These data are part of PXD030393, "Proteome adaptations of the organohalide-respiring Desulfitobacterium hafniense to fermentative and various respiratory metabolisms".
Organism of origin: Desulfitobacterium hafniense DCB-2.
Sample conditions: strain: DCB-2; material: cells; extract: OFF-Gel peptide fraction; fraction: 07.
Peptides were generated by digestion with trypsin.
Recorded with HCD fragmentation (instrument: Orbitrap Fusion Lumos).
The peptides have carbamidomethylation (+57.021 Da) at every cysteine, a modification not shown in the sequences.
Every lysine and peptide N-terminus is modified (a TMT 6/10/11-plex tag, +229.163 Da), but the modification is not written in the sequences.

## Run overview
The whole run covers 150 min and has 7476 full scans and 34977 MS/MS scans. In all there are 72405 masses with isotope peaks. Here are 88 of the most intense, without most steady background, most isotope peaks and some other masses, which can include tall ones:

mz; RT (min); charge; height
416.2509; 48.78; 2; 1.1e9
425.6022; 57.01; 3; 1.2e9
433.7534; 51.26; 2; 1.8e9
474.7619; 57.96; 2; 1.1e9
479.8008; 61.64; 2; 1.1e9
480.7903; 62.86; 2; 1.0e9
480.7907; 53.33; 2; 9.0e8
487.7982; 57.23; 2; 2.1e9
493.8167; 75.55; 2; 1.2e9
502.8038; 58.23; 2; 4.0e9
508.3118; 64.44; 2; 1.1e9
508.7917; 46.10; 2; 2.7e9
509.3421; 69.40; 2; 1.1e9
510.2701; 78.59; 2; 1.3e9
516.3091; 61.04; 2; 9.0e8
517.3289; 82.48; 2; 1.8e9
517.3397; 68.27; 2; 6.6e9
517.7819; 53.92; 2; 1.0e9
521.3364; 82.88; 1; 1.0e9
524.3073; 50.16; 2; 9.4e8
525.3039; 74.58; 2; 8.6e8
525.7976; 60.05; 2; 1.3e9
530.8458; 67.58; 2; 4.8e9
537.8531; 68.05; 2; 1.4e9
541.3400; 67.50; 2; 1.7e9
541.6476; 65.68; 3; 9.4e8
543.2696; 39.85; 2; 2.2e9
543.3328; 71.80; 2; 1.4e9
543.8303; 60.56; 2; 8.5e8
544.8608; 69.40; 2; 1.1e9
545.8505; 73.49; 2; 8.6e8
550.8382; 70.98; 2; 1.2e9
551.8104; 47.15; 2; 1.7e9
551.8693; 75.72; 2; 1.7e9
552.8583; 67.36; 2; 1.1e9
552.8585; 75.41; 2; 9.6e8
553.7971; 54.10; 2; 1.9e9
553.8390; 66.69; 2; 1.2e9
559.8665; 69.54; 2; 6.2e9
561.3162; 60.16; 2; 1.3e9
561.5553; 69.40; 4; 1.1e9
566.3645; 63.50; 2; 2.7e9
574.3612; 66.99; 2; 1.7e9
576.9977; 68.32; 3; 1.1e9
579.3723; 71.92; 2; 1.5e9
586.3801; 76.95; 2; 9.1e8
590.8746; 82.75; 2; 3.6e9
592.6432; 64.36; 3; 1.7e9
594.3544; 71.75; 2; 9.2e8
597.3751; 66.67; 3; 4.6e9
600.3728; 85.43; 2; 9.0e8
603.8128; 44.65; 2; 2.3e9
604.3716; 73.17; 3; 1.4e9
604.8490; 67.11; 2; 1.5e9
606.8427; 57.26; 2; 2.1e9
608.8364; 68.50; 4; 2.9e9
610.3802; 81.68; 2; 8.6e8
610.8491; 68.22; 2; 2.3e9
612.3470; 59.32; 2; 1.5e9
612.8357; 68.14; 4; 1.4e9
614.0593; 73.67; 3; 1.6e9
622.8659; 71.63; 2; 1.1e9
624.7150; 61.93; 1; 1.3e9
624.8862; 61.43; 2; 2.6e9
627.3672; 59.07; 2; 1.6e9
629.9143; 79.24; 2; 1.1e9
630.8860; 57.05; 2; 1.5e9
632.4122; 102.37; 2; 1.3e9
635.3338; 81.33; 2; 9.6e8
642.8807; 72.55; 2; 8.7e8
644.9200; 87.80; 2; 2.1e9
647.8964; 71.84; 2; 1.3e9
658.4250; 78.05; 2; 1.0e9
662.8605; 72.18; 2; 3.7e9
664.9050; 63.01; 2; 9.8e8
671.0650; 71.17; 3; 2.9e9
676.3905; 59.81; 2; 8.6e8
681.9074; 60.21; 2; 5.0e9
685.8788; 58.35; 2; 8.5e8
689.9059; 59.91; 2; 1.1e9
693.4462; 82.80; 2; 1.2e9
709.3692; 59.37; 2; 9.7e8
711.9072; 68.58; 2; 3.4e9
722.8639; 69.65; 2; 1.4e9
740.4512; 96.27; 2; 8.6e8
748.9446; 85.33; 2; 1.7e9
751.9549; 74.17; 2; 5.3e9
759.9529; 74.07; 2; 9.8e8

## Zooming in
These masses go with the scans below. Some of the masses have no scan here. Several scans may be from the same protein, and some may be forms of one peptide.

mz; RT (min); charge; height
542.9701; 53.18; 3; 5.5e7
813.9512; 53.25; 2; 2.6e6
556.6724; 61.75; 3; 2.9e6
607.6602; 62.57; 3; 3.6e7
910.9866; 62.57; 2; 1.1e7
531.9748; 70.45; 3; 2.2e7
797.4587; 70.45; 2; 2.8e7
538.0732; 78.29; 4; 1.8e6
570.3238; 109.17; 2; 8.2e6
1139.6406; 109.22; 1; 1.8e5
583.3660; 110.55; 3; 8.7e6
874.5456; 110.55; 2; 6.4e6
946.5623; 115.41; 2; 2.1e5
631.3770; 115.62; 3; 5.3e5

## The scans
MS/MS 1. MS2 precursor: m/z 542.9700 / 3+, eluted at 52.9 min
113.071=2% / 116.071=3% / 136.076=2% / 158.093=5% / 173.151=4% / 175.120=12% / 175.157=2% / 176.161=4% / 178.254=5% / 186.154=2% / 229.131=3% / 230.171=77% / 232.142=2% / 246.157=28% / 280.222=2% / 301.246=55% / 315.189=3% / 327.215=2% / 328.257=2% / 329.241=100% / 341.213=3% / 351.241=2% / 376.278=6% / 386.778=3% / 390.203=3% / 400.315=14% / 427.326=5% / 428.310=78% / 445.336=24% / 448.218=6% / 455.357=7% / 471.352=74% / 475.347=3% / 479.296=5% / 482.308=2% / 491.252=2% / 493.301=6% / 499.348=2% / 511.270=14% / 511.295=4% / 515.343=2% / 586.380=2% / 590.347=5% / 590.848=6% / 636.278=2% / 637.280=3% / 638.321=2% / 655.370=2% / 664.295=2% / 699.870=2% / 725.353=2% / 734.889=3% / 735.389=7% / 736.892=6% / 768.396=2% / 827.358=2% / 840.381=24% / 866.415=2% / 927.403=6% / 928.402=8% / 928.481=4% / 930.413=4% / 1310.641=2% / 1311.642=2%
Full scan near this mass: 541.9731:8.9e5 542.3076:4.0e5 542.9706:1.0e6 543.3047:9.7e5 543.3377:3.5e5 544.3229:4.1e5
Interpreted peaks: 175.12 = y_1, 232.14 = y_2, 448.22 = y_4, 664.30 = y_6, 827.36 = y_7, 351.24 = b_2(2+), 482.31 = b_4(2+), 590.35 = b_6(2+), 158.09 = y_1-17, 136.08 = imm. Y, 230.17 = intact tag, 590.85 = b_6(2+)+i
Best candidate: KNVYTDESGR
Confidence: high, 85%
Close rivals: other [very low, 15%]
Protein: Band 7 protein (Dhaf_3314, B8G2I2)

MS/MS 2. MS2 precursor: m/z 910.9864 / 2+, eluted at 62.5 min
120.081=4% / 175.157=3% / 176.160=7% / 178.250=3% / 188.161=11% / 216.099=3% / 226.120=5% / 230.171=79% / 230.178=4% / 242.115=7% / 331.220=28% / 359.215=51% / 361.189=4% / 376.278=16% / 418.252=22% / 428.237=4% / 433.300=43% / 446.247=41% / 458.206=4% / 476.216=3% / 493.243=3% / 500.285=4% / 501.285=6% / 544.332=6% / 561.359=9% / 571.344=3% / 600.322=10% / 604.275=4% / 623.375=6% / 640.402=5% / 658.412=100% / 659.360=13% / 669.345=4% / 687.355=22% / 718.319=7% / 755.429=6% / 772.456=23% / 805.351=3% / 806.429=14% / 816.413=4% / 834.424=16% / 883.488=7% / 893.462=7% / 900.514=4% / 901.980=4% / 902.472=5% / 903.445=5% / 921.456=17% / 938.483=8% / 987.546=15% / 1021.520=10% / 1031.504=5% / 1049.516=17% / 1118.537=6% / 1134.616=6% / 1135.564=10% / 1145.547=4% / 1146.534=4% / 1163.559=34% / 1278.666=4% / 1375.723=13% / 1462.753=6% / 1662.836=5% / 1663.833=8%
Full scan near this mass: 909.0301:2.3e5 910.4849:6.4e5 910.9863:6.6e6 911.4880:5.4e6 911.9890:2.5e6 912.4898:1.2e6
Interpreted peaks: 376.28 = y_1, 433.30 = y_2, 561.36 = y_3, 658.41 = y_4, 772.46 = y_5, 900.51 = y_6, 987.55 = y_7, 1134.62 = y_8, 1278.67 = y_10, 1375.72 = y_11, 1462.75 = y_12, 359.22 = b_1, 446.25 = b_2, 600.32 = b_4, 687.36 = b_5, 834.42 = b_6, 921.46 = b_7, 1049.52 = b_8, 1163.56 = b_9, 544.33 = y_3-17, 640.40 = y_4-18, 755.43 = y_5-17, 883.49 = y_6-17, 428.24 = b_2-18, 669.35 = b_5-18, 816.41 = b_6-18, 903.45 = b_7-18, 1031.50 = b_8-18, 1145.55 = b_9-18, 1146.53 = b_9-17, 331.22 = a_1, 418.25 = a_2, 659.36 = a_5, 806.43 = a_6, 893.46 = a_7, 1021.52 = a_8, 1135.56 = a_9, 901.98 = parent-18(2+), 902.47 = parent-17(2+), 216.10 = internal SQ, 226.12 = internal PQ, 242.12 = internal SPG, 476.22 = internal PGSFS, 604.28 = internal PGSFSQ, 120.08 = imm. F, 230.17 = intact tag
Best candidate: ESPGSFSQNPQGK
Confidence: very high, 99%
Protein: Polysulphide reductase NrfD (Dhaf_1511, B8FP38)

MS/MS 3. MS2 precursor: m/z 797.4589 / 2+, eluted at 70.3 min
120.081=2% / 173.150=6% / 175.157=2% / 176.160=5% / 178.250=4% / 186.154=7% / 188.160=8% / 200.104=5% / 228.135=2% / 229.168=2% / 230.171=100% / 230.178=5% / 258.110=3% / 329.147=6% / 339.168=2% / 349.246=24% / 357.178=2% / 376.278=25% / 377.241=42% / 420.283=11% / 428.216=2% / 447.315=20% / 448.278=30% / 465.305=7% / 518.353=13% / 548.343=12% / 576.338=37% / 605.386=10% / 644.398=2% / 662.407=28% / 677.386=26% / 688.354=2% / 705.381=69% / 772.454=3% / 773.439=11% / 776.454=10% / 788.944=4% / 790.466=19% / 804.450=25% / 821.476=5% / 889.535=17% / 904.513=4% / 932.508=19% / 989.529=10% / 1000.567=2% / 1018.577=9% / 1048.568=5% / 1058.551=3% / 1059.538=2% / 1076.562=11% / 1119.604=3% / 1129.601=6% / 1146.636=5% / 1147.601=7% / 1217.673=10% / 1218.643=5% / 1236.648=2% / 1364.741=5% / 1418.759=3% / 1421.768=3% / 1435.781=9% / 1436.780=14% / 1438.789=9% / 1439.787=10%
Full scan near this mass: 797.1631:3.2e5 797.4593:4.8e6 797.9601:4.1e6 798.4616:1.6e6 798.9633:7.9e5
Interpreted peaks: 376.28 = y_1, 447.32 = y_2, 518.35 = y_3, 605.39 = y_4, 662.41 = y_5, 790.47 = y_6, 889.54 = y_7, 1018.58 = y_8, 1146.64 = y_9, 1217.67 = y_10, 377.24 = b_1, 448.28 = b_2, 576.34 = b_3, 705.38 = b_4, 804.45 = b_5, 932.51 = b_6, 989.53 = b_7, 1076.56 = b_8, 1147.60 = b_9, 1218.64 = b_10, 644.40 = y_5-18, 772.45 = y_6-18, 773.44 = y_6-17, 1000.57 = y_8-18, 688.35 = b_4-17, 1058.55 = b_8-18, 1059.54 = b_8-17, 349.25 = a_1, 420.28 = a_2, 548.34 = a_3, 677.39 = a_4, 776.45 = a_5, 904.51 = a_6, 1048.57 = a_8, 1119.60 = a_9, 788.94 = parent-17(2+), 200.10 = internal AQ, 228.14 = internal VQ, 258.11 = internal QE, 329.15 = internal AQE, 339.17 = internal QEV-18, 357.18 = internal QEV, 428.22 = internal AQEV, 120.08 = imm. F, 230.17 = intact tag
Best candidate: FAQEVQGSAAK
Confidence: very high, 99%
Protein: Band 7 protein (Dhaf_3314, B8G2I2)

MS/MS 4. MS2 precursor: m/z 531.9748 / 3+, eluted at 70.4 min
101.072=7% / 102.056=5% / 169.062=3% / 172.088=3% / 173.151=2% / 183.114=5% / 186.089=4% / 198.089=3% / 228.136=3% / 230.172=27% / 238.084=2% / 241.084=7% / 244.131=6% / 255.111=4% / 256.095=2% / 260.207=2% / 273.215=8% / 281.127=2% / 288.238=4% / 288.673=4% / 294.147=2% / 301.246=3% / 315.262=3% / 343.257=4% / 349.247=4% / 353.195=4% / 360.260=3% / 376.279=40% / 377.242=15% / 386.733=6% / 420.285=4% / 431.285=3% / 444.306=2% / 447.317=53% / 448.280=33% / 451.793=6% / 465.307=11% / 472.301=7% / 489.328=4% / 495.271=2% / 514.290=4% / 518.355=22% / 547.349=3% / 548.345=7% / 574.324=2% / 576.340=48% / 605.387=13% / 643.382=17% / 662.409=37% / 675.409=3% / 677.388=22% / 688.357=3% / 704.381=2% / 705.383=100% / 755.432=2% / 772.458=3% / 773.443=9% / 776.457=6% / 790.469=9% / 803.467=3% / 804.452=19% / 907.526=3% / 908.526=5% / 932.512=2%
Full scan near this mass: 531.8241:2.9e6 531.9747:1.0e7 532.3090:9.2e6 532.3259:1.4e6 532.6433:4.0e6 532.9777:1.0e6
The same neutral mass as scan 3, in a different charge state and at about the same time. Recurring here: that scan's b_5, b_6, y_1, y_2, y_3, y_4, y_5 and y_6.
Interpreted peaks: 376.28 = y_1, 447.32 = y_2, 518.36 = y_3, 605.39 = y_4, 662.41 = y_5, 790.47 = y_6, 377.24 = b_1, 448.28 = b_2, 576.34 = b_3, 705.38 = b_4, 804.45 = b_5, 932.51 = b_6, 772.46 = y_6-18, 773.44 = y_6-17, 386.73 = y_6-18(2+), 688.36 = b_4-17, 349.25 = a_1, 420.29 = a_2, 548.35 = a_3, 677.39 = a_4, 776.46 = a_5, 186.09 = internal QG, 228.14 = internal VQ, 101.07 = imm. Q, 102.06 = imm. E, 230.17 = intact tag
Best candidate: FAQEVQGSAAK
Confidence: very high, 99%
Protein: Band 7 protein (Dhaf_3314, B8G2I2)

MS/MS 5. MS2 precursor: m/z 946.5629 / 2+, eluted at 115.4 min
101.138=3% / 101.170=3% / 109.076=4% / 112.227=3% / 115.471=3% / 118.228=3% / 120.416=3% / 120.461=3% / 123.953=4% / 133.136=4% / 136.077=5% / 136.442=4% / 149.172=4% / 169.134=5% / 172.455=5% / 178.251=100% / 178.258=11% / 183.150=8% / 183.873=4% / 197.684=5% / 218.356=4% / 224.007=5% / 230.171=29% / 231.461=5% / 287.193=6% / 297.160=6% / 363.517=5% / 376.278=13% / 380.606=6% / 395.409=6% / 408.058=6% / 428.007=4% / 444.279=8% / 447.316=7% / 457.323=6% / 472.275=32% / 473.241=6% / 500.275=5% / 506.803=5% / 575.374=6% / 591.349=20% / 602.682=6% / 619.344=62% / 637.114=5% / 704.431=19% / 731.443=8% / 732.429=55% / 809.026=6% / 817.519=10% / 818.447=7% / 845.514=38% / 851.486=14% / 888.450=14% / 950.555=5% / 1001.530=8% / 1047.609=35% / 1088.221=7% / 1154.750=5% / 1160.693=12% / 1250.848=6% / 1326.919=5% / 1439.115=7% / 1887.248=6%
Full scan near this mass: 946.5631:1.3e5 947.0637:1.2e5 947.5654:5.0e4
Interpreted peaks: 376.28 = y_1, 447.32 = y_2, 575.37 = y_3, 851.49 = y_5, 950.56 = y_6, 1047.61 = y_7, 1160.69 = y_8, 287.19 = b_1, 472.28 = b_4, 619.34 = b_5, 732.43 = b_6, 845.51 = b_7, 444.28 = a_4, 591.35 = a_5, 704.43 = a_6, 817.52 = a_7, 473.24 = internal PVFQ[Deamidated], 230.17 = intact tag
Best candidate: GGGAFILPVFQ[Deamidated]QAK
Confidence: very high, 98%
Protein: Band 7 protein (Dhaf_3314, B8G2I2)

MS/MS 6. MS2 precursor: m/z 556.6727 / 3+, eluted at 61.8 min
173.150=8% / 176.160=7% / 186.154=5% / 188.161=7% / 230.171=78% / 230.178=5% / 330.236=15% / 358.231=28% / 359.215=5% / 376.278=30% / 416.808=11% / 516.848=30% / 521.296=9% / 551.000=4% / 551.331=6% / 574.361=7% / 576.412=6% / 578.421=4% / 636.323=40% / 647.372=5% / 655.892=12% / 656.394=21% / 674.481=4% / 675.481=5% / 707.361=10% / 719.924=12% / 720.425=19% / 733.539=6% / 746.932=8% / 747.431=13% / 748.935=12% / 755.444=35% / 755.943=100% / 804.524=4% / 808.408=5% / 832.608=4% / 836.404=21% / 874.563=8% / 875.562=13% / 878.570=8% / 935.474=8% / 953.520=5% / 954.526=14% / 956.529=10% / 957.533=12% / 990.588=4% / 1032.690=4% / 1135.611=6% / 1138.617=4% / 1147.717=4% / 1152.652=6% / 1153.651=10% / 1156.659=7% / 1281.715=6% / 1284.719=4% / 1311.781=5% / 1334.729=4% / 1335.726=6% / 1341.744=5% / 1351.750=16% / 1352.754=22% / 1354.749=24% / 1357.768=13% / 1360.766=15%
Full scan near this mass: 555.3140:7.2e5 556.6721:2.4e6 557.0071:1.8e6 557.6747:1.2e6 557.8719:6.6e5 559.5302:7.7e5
Interpreted peaks: 376.28 = y_1, 733.54 = y_2, 832.61 = y_3, 416.81 = y_3(2+), 1032.69 = y_5, 516.85 = y_5(2+), 1147.72 = y_6, 574.36 = y_6(2+), 655.89 = y_7(2+), 358.23 = b_1, 521.30 = b_2, 636.32 = b_3, 707.36 = b_4, 836.40 = b_5, 935.47 = b_6, 330.24 = a_1, 808.41 = a_5, 551.00 = parent-17(3+), 230.17 = intact tag, 551.33 = parent-17(3+)+i
Best candidate: QYDAEVKK
Confidence: very high, 99%
Protein: Band 7 protein (Dhaf_3314, B8G2I2)

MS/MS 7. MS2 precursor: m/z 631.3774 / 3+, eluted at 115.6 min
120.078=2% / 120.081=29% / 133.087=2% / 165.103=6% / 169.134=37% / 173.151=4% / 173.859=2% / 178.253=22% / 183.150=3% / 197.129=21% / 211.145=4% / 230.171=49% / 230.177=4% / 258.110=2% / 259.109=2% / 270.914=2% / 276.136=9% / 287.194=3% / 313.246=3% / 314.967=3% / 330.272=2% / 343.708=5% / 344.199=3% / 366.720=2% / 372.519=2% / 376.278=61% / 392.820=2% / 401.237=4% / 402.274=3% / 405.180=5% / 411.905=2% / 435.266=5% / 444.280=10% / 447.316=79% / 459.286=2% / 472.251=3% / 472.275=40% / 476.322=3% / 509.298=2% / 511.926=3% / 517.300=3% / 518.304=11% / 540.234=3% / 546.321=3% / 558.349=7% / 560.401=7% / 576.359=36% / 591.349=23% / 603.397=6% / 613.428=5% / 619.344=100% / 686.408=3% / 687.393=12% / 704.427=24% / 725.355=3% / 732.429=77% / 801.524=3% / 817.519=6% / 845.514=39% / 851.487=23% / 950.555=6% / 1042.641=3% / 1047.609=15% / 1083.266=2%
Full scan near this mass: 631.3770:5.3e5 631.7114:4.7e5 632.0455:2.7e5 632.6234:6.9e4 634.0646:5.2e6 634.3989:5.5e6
The same neutral mass as scan 5, in a different charge state and at about the same time. A modification may sit on another residue here, which would move the fragments between the two sites. Recurring here: scan 5's b_5, b_6, b_7, y_1, y_2, y_5, y_6 and y_7.
Interpreted peaks: 376.28 = y_1, 447.32 = y_2, 576.36 = y_3, 851.49 = y_5, 950.56 = y_6, 1047.61 = y_7, 287.19 = b_1, 401.24 = b_3, 472.28 = b_4, 619.34 = b_5, 732.43 = b_6, 845.51 = b_7, 558.35 = y_3-18, 686.41 = y_4-18, 687.39 = y_4-17, 344.20 = y_4-17(2+), 444.28 = a_4, 591.35 = a_5, 817.52 = a_7, 169.13 = internal PV-28, 183.15 = internal LP-28, 197.13 = internal PV, 211.15 = internal LP, 258.11 = internal QQ[Deamidated], 276.14 = internal FQ, 405.18 = internal FQQ[Deamidated], 120.08 = imm. F, 230.17 = intact tag
Best candidate: GGGAFILPVFQQ[Deamidated]AK
Confidence: very high, 99%
Protein: Band 7 protein (Dhaf_3314, B8G2I2)

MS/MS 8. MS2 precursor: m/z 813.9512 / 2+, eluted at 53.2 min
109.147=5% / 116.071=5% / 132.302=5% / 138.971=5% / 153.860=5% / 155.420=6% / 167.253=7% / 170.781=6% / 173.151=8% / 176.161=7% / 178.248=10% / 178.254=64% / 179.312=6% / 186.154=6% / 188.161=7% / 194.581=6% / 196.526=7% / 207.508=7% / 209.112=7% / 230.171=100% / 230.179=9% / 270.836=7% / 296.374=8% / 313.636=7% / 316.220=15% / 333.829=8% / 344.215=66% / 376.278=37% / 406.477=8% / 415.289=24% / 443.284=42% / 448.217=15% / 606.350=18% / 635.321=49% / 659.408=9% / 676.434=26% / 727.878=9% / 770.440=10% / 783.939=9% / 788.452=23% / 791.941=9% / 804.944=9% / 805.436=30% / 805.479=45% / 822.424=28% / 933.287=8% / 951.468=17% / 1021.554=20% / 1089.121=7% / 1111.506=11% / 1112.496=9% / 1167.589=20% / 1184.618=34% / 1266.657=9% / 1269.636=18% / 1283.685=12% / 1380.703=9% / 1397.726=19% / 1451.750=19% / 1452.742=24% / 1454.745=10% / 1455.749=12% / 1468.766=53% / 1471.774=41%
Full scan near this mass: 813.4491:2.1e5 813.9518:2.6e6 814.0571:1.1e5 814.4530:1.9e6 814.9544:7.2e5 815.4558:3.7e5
Interpreted peaks: 376.28 = y_1, 676.43 = y_4, 805.48 = y_5, 1021.55 = y_7, 1184.62 = y_8, 1283.69 = y_9, 344.22 = b_1, 443.28 = b_2, 606.35 = b_3, 822.42 = b_5, 951.47 = b_6, 659.41 = y_4-17, 788.45 = y_5-17, 1167.59 = y_8-17, 1266.66 = y_9-17, 316.22 = a_1, 415.29 = a_2, 804.94 = parent-18(2+), 805.44 = parent-17(2+), 230.17 = intact tag
Best candidate: NVYTDESGRK
Confidence: very high, 99%
Protein: Band 7 protein (Dhaf_3314, B8G2I2)

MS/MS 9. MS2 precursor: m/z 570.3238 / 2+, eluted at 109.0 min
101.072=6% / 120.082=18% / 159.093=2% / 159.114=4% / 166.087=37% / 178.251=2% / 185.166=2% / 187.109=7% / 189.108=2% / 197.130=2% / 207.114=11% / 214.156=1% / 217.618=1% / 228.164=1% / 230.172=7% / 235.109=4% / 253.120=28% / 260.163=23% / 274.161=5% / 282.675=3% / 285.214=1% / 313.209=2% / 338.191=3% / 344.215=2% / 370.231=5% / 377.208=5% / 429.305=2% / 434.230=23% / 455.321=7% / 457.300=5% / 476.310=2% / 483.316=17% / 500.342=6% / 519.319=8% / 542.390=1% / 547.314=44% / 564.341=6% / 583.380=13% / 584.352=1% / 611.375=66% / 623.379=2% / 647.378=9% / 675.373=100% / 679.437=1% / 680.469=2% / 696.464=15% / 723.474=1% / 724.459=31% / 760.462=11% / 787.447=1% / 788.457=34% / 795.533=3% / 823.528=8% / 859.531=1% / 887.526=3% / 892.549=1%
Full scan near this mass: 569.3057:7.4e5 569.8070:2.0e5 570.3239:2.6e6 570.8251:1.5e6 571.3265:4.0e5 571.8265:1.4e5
Interpreted peaks: 166.09 = y_1, 253.12 = y_2, 377.21 = b_1, 434.23 = b_2, 547.31 = b_3, 675.37 = b_4, 788.46 = b_5, 887.53 = b_6, 235.11 = y_2-18, 370.23 = b_2-64, 483.32 = b_3-64, 611.38 = b_4-64, 724.46 = b_5-64, 823.53 = b_6-64, 519.32 = a_3, 647.38 = a_4, 760.46 = a_5, 859.53 = a_6, 159.11 = internal VS-28, 187.11 = internal VS, 101.07 = imm. Q, 120.08 = imm. F, 230.17 = intact tag
Best candidate: M[Oxidation]GLQIVSF
Confidence: very high, 99%
Protein: Band 7 protein (Dhaf_3314, B8G2I2)

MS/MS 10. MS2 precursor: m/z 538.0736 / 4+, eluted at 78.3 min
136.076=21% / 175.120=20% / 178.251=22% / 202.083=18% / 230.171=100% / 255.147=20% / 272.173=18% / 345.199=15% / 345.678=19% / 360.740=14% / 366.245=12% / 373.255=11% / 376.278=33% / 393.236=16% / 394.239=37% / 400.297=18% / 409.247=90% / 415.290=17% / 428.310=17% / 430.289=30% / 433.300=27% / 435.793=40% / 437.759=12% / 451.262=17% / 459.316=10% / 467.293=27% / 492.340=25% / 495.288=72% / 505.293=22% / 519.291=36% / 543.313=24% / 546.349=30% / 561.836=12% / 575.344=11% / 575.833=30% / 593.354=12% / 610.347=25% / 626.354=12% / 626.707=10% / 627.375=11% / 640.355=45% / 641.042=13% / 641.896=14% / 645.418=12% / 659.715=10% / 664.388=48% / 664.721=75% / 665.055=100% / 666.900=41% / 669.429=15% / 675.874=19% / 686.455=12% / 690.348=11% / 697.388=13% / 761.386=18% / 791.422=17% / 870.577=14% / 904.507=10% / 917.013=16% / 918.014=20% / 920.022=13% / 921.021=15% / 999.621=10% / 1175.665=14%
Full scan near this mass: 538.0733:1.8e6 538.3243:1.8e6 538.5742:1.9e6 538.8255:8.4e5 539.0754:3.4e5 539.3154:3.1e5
Interpreted peaks: 175.12 = y_1, 272.17 = y_2, 686.46 = y_4, 870.58 = y_6, 435.79 = y_6(2+), 999.62 = y_7, 666.90 = y_10(2+), 345.20 = b_1, 409.25 = b_3(2+), 437.76 = b_4(2+), 519.29 = b_5(2+), 575.83 = b_6(2+), 640.36 = b_7(2+), 675.87 = b_8(2+), 626.71 = b_11(3+), 255.15 = y_2-17, 669.43 = y_4-17, 136.08 = imm. Y, 230.17 = intact tag
Best candidate: DKN[Deamidated]GYLEALGKPR
Confidence: very high, 99%
Protein: Band 7 protein (Dhaf_3314, B8G2I2)

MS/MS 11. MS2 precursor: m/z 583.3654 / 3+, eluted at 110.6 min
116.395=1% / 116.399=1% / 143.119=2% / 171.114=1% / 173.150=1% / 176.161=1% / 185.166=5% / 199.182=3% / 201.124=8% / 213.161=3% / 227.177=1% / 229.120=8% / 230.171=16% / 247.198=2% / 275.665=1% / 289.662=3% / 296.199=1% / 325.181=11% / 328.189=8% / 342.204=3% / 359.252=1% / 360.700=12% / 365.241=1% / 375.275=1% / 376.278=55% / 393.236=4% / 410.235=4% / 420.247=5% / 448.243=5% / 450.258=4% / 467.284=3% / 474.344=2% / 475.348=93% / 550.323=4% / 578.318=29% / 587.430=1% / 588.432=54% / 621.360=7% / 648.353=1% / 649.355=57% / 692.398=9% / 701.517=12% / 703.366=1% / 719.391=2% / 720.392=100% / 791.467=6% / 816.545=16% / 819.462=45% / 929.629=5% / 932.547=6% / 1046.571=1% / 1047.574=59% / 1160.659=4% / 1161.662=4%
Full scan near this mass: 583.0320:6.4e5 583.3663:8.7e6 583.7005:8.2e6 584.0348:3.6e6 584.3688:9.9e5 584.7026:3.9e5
Interpreted peaks: 376.28 = y_1, 475.35 = y_2, 588.43 = y_3, 701.52 = y_4, 816.55 = y_5, 929.63 = y_6, 393.24 = b_1, 450.26 = b_2, 578.32 = b_3, 649.36 = b_4, 720.39 = b_5, 819.46 = b_6, 932.55 = b_7, 1047.57 = b_8, 1160.66 = b_9, 359.25 = y_1-17, 703.37 = b_5-17, 365.24 = a_1, 550.32 = a_3, 621.36 = a_4, 692.40 = a_5, 791.47 = a_6, 143.12 = internal AV-28, 171.11 = internal AV, 185.17 = internal VL-28, 199.18 = internal II-28, 201.12 = internal LD-28, 213.16 = internal VL, 227.18 = internal II, 229.12 = internal LD, 328.19 = internal VLD, 342.20 = internal LDI, 230.17 = intact tag, 1161.66 = b_9+i
Best candidate: YGQAAVLDIIVK
Confidence: very high, 99%
Protein: Band 7 protein (Dhaf_3314, B8G2I2)

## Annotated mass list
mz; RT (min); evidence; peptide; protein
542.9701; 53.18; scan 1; KNVYTDESGR; Band 7 protein (B8G2I2)
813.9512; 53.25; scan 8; NVYTDESGRK; Band 7 protein (B8G2I2)
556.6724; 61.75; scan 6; QYDAEVKK; Band 7 protein (B8G2I2)
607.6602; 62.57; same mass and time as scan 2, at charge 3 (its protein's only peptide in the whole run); ESPGSFSQNPQGK; Polysulphide reductase NrfD (B8FP38) (rests on one peptide)
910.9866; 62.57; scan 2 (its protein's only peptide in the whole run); ESPGSFSQNPQGK; Polysulphide reductase NrfD (B8FP38) (rests on one peptide)
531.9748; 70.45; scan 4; FAQEVQGSAAK; Band 7 protein (B8G2I2)
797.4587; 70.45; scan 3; FAQEVQGSAAK; Band 7 protein (B8G2I2)
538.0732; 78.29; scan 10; DKN[Deamidated]GYLEALGKPR; Band 7 protein (B8G2I2)
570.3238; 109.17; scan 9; M[Oxidation]GLQIVSF; Band 7 protein (B8G2I2)
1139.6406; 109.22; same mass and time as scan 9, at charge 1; M[Oxidation]GLQIVSF; Band 7 protein (B8G2I2)
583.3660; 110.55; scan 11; YGQAAVLDIIVK; Band 7 protein (B8G2I2)
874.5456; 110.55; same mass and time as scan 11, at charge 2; YGQAAVLDIIVK; Band 7 protein (B8G2I2)
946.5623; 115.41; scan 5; GGGAFILPVFQ[Deamidated]QAK; Band 7 protein (B8G2I2)
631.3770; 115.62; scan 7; GGGAFILPVFQQ[Deamidated]AK; Band 7 protein (B8G2I2)

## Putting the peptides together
- Scans 1, 3, 4, 5, 6, 7, 8, 9, 10 and 11: 8 peptides of Band 7 protein (Dhaf_3314, B8G2I2). These scans cover residues 45-55, 61-74, 161-171, 176-183, 190-202, 312-319 and 404-415 of its 495 residues.